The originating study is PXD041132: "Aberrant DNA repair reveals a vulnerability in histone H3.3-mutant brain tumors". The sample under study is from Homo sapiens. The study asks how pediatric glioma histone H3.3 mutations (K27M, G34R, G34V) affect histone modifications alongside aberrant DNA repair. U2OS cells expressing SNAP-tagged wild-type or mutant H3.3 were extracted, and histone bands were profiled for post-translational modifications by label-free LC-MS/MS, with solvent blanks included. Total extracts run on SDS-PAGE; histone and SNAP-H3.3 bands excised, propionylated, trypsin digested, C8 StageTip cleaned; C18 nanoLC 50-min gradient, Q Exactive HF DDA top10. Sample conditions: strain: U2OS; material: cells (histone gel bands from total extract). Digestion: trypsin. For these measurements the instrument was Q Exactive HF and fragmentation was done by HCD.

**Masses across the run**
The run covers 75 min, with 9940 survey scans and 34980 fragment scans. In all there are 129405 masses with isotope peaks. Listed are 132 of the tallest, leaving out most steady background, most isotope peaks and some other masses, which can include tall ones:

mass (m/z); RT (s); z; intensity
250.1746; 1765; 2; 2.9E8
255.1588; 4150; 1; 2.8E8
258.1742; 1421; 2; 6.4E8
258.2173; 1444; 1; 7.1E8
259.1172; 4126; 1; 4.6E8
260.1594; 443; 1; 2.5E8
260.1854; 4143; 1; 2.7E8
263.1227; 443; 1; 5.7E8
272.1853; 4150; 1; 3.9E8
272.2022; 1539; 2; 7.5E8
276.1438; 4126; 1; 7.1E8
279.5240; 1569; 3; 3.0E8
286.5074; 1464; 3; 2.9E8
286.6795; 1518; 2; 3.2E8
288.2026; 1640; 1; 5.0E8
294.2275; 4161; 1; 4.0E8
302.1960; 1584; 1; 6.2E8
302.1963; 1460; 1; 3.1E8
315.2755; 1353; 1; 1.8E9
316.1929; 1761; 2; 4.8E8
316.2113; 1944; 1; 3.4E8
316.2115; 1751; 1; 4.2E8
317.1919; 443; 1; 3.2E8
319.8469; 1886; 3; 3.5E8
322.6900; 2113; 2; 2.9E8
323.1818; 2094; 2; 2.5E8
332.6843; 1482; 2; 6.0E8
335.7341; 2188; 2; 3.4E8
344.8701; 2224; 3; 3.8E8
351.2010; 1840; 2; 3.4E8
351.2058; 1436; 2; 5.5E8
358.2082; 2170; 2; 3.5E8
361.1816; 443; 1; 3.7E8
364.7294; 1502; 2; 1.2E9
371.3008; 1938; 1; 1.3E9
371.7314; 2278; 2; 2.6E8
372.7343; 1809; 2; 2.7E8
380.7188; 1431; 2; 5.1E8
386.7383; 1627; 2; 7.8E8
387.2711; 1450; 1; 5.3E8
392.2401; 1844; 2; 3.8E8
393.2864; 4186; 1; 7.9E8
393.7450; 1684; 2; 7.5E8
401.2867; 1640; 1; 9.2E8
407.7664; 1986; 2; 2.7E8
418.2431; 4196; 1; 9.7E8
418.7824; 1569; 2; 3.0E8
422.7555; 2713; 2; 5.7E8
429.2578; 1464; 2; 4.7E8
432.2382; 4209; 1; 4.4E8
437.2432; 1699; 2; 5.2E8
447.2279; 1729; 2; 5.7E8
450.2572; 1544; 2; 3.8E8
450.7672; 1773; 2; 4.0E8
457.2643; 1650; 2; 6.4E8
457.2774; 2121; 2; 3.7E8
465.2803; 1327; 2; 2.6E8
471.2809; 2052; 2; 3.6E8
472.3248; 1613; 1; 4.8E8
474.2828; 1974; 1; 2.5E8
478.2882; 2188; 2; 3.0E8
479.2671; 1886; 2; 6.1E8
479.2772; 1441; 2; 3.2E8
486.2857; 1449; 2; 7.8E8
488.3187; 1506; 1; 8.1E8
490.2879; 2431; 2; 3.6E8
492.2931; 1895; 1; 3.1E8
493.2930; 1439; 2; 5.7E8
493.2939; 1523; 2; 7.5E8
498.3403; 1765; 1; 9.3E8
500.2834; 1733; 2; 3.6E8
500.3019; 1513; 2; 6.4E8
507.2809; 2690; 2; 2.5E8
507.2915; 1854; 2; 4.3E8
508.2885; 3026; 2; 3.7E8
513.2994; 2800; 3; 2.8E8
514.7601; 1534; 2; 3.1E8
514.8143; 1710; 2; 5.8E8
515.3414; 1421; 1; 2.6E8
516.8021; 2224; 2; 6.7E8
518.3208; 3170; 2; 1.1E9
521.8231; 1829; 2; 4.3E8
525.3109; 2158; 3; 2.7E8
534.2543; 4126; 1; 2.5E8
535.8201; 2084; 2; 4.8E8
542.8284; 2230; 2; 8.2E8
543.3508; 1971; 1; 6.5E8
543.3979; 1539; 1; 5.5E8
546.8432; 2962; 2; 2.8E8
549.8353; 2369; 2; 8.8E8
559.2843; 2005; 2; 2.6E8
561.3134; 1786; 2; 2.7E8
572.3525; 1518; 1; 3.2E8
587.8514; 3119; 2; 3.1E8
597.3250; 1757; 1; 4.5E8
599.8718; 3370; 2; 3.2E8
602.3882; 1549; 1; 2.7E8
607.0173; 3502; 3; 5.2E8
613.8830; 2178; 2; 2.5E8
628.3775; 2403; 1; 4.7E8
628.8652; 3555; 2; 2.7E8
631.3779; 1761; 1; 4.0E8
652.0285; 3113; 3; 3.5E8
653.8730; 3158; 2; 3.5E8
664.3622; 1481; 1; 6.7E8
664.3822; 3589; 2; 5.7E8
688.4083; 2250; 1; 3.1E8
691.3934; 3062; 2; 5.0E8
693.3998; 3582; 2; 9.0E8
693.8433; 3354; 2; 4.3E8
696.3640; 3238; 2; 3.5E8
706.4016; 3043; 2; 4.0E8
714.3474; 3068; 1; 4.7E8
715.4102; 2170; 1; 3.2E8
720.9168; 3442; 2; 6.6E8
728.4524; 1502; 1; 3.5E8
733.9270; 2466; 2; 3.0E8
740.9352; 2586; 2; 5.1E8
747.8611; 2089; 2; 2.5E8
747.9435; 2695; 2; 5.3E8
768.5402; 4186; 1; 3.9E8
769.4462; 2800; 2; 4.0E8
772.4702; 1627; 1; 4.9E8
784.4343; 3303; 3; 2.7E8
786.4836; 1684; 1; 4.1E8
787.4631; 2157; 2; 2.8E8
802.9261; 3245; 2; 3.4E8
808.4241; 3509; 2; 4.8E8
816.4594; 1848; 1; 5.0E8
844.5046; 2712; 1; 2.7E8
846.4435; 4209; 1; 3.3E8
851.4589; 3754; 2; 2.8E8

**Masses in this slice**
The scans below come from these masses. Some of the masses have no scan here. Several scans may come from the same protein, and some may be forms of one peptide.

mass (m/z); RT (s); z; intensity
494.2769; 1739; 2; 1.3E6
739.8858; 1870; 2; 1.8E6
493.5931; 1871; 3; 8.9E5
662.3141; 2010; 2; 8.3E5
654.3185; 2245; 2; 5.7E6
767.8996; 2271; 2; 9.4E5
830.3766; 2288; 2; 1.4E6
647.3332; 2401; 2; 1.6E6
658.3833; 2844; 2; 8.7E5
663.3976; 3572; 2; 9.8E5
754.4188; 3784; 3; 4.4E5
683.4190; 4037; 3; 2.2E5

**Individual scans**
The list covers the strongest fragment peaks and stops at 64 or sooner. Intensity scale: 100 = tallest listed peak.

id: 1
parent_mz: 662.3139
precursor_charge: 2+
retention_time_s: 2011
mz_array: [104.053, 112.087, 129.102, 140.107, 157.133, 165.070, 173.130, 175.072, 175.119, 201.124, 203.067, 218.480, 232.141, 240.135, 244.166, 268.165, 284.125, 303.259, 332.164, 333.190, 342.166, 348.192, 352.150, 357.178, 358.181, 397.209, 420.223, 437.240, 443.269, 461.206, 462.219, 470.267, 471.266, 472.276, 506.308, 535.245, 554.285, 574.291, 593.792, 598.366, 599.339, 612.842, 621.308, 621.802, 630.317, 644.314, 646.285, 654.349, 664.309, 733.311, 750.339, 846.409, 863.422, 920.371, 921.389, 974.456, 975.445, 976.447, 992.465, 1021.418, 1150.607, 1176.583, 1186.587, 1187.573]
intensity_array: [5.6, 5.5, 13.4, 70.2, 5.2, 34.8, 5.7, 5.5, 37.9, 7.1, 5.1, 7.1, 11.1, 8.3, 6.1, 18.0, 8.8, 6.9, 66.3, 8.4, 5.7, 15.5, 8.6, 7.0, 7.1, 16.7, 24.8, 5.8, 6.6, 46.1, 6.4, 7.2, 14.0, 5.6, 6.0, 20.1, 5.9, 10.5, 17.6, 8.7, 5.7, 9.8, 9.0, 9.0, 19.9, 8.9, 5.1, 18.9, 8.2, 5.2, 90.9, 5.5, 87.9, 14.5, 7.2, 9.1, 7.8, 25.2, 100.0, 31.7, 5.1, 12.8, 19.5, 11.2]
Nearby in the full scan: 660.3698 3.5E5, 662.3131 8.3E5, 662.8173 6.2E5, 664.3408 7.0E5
Ranking:
- M(ox)K(prop)ELSQDSTGR	fairly high, 90%
Fragment ions:
104.053	immonium M
112.087	immonium R-NH3
173.130	int. LS-CO
175.072	int. DS-CO
175.119	y1
201.124	int. LS
203.067	int. DS
232.141	y2
268.165	b2-CH4SO
332.164	b2
333.190	y3
397.209	b3-CH4SO
420.223	y4
461.206	b3
535.245	y5
574.291	b4
630.317	parent-CH4SO 2+
646.285	y6-NH3
733.311	y7-NH3
750.339	y7
863.422	y8
974.456	y9-H2O
975.445	y9-NH3
992.465	y9
1176.583	y10

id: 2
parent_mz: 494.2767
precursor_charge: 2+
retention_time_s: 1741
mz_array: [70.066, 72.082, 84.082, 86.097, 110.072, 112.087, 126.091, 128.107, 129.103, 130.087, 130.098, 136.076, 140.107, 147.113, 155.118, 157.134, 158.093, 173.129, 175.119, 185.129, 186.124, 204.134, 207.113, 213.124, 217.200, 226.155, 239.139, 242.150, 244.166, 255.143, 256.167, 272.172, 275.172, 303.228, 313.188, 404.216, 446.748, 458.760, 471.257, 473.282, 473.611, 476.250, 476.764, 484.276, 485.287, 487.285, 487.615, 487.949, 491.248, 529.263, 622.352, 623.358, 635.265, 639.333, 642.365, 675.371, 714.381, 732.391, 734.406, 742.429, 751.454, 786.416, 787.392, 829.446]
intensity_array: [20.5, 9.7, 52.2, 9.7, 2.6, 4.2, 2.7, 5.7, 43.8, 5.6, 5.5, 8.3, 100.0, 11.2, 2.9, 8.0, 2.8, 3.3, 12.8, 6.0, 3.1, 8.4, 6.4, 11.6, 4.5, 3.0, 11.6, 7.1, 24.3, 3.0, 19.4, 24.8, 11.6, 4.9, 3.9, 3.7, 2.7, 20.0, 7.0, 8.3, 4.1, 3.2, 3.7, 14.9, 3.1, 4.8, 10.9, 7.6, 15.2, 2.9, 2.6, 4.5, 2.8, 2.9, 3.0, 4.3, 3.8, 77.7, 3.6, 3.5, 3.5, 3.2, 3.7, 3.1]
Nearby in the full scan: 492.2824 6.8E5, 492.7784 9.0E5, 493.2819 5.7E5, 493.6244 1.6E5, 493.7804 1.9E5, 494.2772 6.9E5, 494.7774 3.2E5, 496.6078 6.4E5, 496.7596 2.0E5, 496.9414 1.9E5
Ranking:
- AK(prop)GK(prop)SEAGK	fairly high, 90%
Fragment ions:
84.082	immonium K-NH3
129.103	y1-H2O
130.087	y1-NH3
147.113	y1
186.124	y2-H2O
204.134	y2
239.139	b2-NH3
256.167	b2
275.172	y3
313.188	b3
404.216	y4
458.760	y8 2+
491.248	y5
675.371	y6
714.381	y7-H2O
732.391	y7

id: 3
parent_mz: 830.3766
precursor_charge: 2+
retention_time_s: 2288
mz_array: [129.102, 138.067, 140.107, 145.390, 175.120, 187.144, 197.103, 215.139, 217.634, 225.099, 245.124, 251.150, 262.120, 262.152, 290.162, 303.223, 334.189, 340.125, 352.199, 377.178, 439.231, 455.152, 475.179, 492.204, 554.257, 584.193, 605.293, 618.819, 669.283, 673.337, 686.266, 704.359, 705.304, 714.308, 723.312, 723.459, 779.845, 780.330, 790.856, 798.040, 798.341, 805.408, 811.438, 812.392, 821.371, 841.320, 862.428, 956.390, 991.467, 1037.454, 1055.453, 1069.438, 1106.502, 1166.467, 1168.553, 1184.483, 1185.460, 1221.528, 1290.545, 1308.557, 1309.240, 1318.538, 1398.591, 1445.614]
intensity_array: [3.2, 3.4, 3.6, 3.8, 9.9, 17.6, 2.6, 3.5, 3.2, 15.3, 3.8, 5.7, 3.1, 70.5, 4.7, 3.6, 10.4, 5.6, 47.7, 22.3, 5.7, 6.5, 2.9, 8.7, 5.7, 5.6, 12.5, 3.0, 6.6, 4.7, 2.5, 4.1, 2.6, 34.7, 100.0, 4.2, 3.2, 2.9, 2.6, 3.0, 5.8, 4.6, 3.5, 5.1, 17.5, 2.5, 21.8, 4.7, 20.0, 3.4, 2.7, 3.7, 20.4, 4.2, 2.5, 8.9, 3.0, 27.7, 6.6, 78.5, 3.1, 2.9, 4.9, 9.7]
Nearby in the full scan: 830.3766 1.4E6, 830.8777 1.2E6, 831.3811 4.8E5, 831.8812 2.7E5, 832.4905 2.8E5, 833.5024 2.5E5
Ranking:
- TLHSDDEGTVLDDSR	high, 99%
Fragment ions:
175.120	y1
187.144	a2
197.103	int. HS-CO
215.139	b2
225.099	int. HS
245.124	y2-NH3
251.150	int. LH
262.152	y2
334.189	b3-H2O
340.125	int. HSD
352.199	b3
377.178	y3
439.231	b4
455.152	int. HSDD
475.179	y4-NH3
492.204	y4
554.257	b5
605.293	y5
669.283	b6
704.359	y6
714.308	y13-H2O 2+
723.312	y13 2+
779.845	y14 2+
805.408	y7
821.371	parent-H2O 2+
862.428	y8
956.390	b9
991.467	y9
1037.454	b10-H2O
1055.453	b10
1106.502	y10
1168.553	b11
1221.528	y11
1290.545	y12-H2O
1308.557	y12
1398.591	b13
1445.614	y13

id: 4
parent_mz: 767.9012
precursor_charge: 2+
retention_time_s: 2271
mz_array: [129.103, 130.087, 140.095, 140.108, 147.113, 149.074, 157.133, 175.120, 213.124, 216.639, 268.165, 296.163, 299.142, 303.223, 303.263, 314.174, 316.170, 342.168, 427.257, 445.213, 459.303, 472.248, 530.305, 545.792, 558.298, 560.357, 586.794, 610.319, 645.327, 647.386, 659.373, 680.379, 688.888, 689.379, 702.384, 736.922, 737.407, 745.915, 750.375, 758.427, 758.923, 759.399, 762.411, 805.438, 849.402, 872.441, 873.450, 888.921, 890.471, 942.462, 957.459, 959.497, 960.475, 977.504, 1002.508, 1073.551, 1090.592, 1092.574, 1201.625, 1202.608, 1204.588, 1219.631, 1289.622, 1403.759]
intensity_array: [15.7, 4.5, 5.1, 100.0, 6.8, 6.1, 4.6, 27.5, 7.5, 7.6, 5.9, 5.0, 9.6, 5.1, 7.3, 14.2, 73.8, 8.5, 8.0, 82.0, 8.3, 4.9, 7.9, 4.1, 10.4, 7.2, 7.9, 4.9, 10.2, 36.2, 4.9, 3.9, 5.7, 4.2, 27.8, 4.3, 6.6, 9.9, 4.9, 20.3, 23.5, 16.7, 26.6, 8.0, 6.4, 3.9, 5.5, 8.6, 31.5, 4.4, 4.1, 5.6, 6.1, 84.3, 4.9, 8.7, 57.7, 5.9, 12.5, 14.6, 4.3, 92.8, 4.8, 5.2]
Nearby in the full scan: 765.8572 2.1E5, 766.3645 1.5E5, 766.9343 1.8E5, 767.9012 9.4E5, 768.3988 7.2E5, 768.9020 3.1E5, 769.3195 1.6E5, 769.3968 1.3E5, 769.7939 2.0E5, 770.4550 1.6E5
Ranking:
- MK(prop)ELSQDSTGRVK	fairly high, 90%
Fragment ions:
129.103	y1-H2O
130.087	y1-NH3
147.113	y1
296.163	int. K(prop)E-H2O
299.142	b2-NH3
314.174	int. K(prop)E
316.170	b2
427.257	int. K(prop)EL
445.213	b3
459.303	y4
530.305	a4
545.792	y10 2+
558.298	b4
560.357	y5
610.319	y11 2+
645.327	b5
647.386	y6
702.384	y12 2+
762.411	y7
873.450	y8-NH3
890.471	y8
959.497	y9-H2O
960.475	y9-NH3
977.504	y9
1073.551	y10-NH3
1090.592	y10
1201.625	y11-H2O
1202.608	y11-NH3
1219.631	y11
1289.622	b11
1403.759	y12

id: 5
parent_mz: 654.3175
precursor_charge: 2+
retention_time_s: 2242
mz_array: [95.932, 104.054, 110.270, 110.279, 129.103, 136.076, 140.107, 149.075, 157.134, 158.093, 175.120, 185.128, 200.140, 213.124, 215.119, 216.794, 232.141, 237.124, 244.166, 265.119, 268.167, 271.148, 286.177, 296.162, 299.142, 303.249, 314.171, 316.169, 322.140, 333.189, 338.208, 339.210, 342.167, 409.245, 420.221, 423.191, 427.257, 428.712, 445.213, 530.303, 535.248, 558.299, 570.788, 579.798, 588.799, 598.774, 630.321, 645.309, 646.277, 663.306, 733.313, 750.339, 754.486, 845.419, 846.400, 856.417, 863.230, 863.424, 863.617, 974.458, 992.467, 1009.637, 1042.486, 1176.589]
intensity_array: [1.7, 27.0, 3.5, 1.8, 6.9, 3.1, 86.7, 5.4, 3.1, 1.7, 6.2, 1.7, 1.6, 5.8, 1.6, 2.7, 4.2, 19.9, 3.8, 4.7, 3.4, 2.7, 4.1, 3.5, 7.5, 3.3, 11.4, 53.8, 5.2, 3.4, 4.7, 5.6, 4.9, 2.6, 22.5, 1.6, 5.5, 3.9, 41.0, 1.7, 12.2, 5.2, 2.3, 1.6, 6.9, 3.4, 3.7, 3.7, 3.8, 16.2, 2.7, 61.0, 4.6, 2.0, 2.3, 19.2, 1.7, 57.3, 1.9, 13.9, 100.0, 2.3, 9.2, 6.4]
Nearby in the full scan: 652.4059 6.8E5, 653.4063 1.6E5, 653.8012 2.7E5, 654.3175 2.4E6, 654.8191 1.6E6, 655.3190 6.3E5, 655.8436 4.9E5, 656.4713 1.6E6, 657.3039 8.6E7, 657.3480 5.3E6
Compared with scan 1, the neutral mass is about 15.99 Da lighter. Recurring here: scan 1's y2, y3, y4, y5, y7, y8, y9 and y10. Moved by the same mass: scan 1's b2 to 316.169, b3 to 445.213, b4 to 558.299.
Ranking:
- MK(prop)ELSQDSTGR	fairly high, 90%
Fragment ions:
104.054	immonium M
158.093	y1-NH3
175.120	y1
232.141	y2
286.177	int. K(prop)E-CO
296.162	int. K(prop)E-H2O
299.142	b2-NH3
314.171	int. K(prop)E
316.169	b2
333.189	y3
409.245	int. K(prop)EL-H2O
420.221	y4
427.257	int. K(prop)EL
445.213	b3
530.303	a4
535.248	y5
558.299	b4
579.798	y10-H2O 2+
588.799	y10 2+
645.309	parent-H2O 2+
646.277	y6-NH3
663.306	y6
733.313	y7-NH3
750.339	y7
845.419	y8-H2O
846.400	y8-NH3
863.424	y8
974.458	y9-H2O
992.467	y9
1176.589	y10

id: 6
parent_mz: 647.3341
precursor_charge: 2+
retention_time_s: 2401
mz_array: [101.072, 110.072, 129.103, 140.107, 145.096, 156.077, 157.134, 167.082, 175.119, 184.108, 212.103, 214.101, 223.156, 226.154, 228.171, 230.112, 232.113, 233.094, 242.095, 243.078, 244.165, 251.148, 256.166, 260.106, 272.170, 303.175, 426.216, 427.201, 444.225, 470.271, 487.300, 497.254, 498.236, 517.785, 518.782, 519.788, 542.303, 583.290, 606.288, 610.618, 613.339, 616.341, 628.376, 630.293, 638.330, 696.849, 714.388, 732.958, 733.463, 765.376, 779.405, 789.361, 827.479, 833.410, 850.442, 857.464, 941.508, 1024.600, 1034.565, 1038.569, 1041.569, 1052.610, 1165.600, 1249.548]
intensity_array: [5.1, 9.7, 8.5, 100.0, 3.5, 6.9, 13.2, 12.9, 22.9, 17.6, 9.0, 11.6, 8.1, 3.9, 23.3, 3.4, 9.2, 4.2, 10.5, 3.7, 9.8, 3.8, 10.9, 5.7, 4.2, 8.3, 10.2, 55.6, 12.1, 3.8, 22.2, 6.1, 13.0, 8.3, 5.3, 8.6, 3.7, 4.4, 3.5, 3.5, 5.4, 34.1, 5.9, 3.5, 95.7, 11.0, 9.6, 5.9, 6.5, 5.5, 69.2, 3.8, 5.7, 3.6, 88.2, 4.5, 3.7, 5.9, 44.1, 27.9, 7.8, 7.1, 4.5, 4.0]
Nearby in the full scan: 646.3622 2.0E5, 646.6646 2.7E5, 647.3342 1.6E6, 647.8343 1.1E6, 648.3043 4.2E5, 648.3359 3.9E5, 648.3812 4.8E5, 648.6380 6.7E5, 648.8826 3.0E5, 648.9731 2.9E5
Ranking:
- QMK(prop)AYEK(prop)QR	fairly high, 90%
Fragment ions:
101.072	a1
175.119	y1
228.171	int. K(prop)A-CO
232.113	a2
242.095	b2-H2O
243.078	b2-NH3
256.166	int. K(prop)A
260.106	b2
303.175	y2
426.216	b3-H2O
427.201	b3-NH3
444.225	b3
470.271	y3-NH3
487.300	y3
497.254	b4-H2O
498.236	b4-NH3
517.785	y7 2+
616.341	y4
638.330	parent-H2O 2+
779.405	y5
789.361	b6-H2O
833.410	y6-NH3
850.442	y6
1034.565	y7
1165.600	y8

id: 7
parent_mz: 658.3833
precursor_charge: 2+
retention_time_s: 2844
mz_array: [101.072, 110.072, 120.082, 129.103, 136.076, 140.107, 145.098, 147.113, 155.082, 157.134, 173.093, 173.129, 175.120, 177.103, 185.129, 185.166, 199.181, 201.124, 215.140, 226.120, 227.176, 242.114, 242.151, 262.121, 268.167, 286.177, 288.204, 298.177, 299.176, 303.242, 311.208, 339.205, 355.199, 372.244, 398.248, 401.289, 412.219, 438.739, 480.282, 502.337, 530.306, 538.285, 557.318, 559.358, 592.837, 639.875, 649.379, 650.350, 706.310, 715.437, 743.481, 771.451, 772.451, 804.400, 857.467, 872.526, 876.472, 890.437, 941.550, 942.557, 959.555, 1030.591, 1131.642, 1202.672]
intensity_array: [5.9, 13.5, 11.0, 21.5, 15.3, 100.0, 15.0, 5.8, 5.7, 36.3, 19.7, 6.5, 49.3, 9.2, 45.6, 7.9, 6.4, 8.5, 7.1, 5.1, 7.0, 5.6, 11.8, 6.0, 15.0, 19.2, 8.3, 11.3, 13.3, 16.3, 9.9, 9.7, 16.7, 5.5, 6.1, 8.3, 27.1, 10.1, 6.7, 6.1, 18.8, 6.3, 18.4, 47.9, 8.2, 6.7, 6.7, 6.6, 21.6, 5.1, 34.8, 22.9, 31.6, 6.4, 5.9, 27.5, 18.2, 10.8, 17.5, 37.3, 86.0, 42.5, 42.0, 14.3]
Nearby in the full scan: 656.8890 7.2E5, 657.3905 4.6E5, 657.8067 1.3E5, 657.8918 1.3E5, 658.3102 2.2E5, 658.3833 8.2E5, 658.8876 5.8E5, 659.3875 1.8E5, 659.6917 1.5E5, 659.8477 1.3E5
Ranking:
- IATASEK(prop)GTLIR	fairly high, 90%
Fragment ions:
145.098	int. AT-CO
155.082	int. AT-H2O
157.134	a2
173.093	int. AT
175.120	y1
185.129	b2
199.181	int. LI-CO
215.140	int. TL
227.176	int. LI
242.151	int. K(prop)G
268.167	b3-H2O
286.177	b3
288.204	y2
339.205	b4-H2O
372.244	y6 2+
401.289	y3
480.282	y8 2+
502.337	y4
557.318	y10-H2O 2+
559.358	y5
592.837	y11-H2O 2+
649.379	parent-H2O 2+
743.481	y6
872.526	y7
941.550	y8-H2O
959.555	y8
1030.591	y9
1131.642	y10
1202.672	y11

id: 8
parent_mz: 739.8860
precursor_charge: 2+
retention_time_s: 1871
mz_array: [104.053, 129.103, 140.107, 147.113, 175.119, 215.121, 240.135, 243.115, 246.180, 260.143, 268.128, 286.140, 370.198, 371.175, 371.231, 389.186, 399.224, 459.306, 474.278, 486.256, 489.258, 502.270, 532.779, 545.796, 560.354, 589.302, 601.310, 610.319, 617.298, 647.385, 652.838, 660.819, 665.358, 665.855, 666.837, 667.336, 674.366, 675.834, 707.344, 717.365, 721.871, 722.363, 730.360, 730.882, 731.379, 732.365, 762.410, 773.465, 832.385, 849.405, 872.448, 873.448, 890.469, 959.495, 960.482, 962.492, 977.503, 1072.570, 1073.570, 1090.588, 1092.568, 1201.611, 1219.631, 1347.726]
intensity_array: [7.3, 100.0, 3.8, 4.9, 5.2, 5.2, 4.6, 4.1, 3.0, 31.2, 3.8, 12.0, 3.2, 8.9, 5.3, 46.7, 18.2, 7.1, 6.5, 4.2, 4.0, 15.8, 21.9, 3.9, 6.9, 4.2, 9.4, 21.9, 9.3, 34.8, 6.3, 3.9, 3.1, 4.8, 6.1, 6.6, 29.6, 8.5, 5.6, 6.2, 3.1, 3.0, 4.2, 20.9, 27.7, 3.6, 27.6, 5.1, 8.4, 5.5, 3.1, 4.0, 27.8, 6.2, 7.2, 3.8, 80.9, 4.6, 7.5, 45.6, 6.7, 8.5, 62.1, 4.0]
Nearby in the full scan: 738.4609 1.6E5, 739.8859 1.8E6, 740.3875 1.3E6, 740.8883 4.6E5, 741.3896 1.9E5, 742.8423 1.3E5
Relative to scan 4, this peptide measures about 56.03 Da lighter. Recurring here: that scan's y6, y7, y8, y9, y10, y10 2+, y11 and y11 2+. Shifted by that mass: that scan's b2 to 260.143, b3 to 389.186, b4 to 502.270, b5 to 589.302, y12 to 1347.726.
Ranking:
- MKELSQDSTGRVK	high, 99%
Fragment ions:
104.053	immonium M
129.103	y1-H2O
147.113	y1
243.115	b2-NH3
246.180	y2
260.143	b2
371.175	b3-H2O
371.231	int. KEL
389.186	b3
459.306	y4
474.278	a4
489.258	y9 2+
502.270	b4
545.796	y10 2+
560.354	y5
589.302	b5
601.310	y11-H2O 2+
610.319	y11 2+
617.298	b11 2+
647.385	y6
665.358	y12-H2O 2+
665.855	y12-NH3 2+
666.837	b12 2+
667.336	b12 2+ M+1
674.366	y12 2+
717.365	b6
730.882	parent-H2O 2+
731.379	parent-NH3 2+
762.410	y7
832.385	b7
873.448	y8-NH3
890.469	y8
959.495	y9-H2O
960.482	y9-NH3
977.503	y9
1072.570	y10-H2O
1073.570	y10-NH3
1090.588	y10
1201.611	y11-H2O
1219.631	y11
1347.726	y12

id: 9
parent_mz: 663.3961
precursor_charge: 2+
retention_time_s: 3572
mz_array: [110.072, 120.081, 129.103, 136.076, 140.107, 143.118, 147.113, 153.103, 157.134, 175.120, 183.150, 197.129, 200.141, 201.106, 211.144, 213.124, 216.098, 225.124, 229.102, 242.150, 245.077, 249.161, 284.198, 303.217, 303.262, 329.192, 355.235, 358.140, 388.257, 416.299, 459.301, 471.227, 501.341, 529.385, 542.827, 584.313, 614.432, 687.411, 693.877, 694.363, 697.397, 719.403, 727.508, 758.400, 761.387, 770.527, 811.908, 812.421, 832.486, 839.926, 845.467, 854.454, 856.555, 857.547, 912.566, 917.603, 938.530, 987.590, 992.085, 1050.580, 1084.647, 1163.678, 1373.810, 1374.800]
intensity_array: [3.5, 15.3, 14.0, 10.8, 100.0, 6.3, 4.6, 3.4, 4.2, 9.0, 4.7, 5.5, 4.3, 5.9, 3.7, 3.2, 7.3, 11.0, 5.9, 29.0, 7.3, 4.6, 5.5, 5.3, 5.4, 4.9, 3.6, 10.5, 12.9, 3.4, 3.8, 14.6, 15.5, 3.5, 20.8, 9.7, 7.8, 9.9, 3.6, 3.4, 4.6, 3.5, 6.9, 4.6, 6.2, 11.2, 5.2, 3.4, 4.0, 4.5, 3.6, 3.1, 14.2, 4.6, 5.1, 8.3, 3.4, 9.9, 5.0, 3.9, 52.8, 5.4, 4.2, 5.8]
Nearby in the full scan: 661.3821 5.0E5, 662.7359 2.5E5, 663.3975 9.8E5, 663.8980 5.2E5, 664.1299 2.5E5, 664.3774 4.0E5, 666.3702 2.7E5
Ranking:
- GK(prop)PMELIIGK(prop)K	fairly high, 90%
Fragment ions:
129.103	y1-H2O
147.113	y1
225.124	b2-NH3
242.150	b2
284.198	int. IIG
355.235	int. IGK(prop)
388.257	y3
471.227	int. PMEL
501.341	y4
542.827	y9 2+
584.313	int. PMELI
614.432	y5
694.363	b6-H2O
697.397	int. PMELII
727.508	y6
856.555	y7
987.590	y8
1084.647	y9

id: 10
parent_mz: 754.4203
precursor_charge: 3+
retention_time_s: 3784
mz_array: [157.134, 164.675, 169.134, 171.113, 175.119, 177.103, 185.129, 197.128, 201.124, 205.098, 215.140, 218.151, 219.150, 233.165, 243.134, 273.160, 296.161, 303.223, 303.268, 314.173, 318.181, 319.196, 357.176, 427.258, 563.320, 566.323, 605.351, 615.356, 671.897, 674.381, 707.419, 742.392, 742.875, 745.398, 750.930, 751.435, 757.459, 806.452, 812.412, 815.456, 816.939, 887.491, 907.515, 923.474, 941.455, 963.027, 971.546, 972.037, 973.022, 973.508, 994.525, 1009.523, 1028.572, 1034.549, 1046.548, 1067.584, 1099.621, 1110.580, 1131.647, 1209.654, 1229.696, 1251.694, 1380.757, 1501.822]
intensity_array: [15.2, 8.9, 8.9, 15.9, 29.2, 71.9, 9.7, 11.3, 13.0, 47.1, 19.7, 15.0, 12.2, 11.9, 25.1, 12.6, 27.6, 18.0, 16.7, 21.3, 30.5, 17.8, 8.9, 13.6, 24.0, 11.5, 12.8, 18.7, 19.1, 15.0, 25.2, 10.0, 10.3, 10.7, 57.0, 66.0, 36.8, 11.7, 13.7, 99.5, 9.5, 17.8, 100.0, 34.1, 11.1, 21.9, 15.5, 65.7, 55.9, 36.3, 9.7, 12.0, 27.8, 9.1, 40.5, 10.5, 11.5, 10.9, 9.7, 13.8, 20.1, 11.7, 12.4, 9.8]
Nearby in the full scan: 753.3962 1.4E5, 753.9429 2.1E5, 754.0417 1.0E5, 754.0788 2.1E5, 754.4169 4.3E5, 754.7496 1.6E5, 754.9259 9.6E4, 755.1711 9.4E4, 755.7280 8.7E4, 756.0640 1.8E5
Ranking:
- GFLEK(prop)ESAIVSRPLNPFTAK with an M+1 precursor	fairly high, 90%
Fragment ions:
157.134	int. AI-CO
177.103	a2
185.129	int. AI
201.124	y2-NH3
205.098	b2
215.140	int. LE-CO
218.151	y2
243.134	int. LE
273.160	y5-H2O 2+
296.161	int. EK(prop)-H2O
314.173	int. EK(prop)
318.181	b3
319.196	y3
427.258	int. LEK(prop)
563.320	y5
615.356	y11 2+
671.897	y12 2+
707.419	y13 2+
750.930	y14 2+
751.435	y14 2+ M+1
806.452	y15-H2O 2+
815.456	y15 2+
887.491	y8
907.515	y16 2+
963.027	b17-NH3 2+
972.037	y17 2+
1028.572	y18 2+
1229.696	y11

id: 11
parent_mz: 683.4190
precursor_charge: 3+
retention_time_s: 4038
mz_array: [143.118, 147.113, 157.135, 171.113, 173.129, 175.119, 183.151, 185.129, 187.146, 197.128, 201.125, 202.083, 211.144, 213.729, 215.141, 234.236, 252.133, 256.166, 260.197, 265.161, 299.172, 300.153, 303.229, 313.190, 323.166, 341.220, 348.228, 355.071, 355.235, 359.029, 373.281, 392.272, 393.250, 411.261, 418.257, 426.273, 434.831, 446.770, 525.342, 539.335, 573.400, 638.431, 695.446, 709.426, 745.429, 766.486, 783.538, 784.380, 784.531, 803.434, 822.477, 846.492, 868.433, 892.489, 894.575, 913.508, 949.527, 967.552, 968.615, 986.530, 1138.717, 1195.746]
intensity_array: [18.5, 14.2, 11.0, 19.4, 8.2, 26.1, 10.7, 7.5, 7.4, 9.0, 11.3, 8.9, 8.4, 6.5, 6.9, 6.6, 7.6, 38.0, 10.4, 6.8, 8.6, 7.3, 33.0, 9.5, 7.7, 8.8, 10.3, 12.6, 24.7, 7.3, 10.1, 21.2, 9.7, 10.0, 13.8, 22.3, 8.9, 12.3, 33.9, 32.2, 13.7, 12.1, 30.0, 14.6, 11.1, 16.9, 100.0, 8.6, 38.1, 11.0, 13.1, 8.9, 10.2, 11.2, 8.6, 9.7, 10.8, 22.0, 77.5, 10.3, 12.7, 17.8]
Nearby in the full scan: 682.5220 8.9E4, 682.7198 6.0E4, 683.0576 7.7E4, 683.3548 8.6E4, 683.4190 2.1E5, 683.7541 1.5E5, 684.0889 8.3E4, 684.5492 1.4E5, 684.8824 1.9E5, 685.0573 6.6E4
Ranking:
- AK(prop)VAVLGASGGIGQPLSLLLK	fairly high, 90%
Fragment ions:
143.118	int. VA-CO
147.113	y1
171.113	int. VA
173.129	int. LS-CO
183.151	int. PL-CO
187.146	y3 2+
201.125	int. LS
202.083	int. SGG
211.144	int. PL
256.166	b2
260.197	y2
299.172	int. IGQ
341.220	int. AVLG
348.228	b7 2+
355.235	b3
373.281	y3
392.272	y7 2+
411.261	int. PLSL
418.257	b9-H2O 2+
426.273	b4
446.770	b10-H2O 2+
525.342	b5
573.400	y5
638.431	b6
695.446	b7
766.486	b8
783.538	y7
894.575	y8-NH3
967.552	b11
968.615	y9
1138.717	y11
1195.746	y12

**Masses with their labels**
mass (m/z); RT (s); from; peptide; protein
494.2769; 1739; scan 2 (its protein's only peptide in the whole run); AK(prop)GK(prop)SEAGK; HMGB2 (rests on one peptide)
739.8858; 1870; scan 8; MKELSQDSTGRVK; SMS
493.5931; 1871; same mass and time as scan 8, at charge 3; MKELSQDSTGRVK; SMS
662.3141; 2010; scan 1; M(ox)K(prop)ELSQDSTGR; SMS
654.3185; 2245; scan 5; MK(prop)ELSQDSTGR; SMS
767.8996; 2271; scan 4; MK(prop)ELSQDSTGRVK; SMS
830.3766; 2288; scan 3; TLHSDDEGTVLDDSR; AIP
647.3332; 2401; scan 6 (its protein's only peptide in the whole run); QMK(prop)AYEK(prop)QR; NOSIP (rests on one peptide)
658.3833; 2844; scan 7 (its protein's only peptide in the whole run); IATASEK(prop)GTLIR; WDR45B (rests on one peptide)
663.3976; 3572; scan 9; GK(prop)PMELIIGK(prop)K; AIP
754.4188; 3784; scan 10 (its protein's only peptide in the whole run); GFLEK(prop)ESAIVSRPLNPFTAK with an M+1 precursor; NOSIP (rests on one peptide)
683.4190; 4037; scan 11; AK(prop)VAVLGASGGIGQPLSLLLK; MDH2

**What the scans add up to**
- Scans 1, 4, 5 and 8: 2 peptides of Spermine synthase (SMS, P52788). These scans cover residues 97-109 of its 366 residues.
- Scans 3 and 9: 2 peptides of AH receptor-interacting protein (AIP, O00170). These scans cover residues 40-54 and 57-67 of its 330 residues.
- Scans 6 and 10: 2 peptides of Nitric oxide synthase-interacting protein (NOSIP, Q9Y314). These scans cover residues 84-92 and 113-132 of its 301 residues.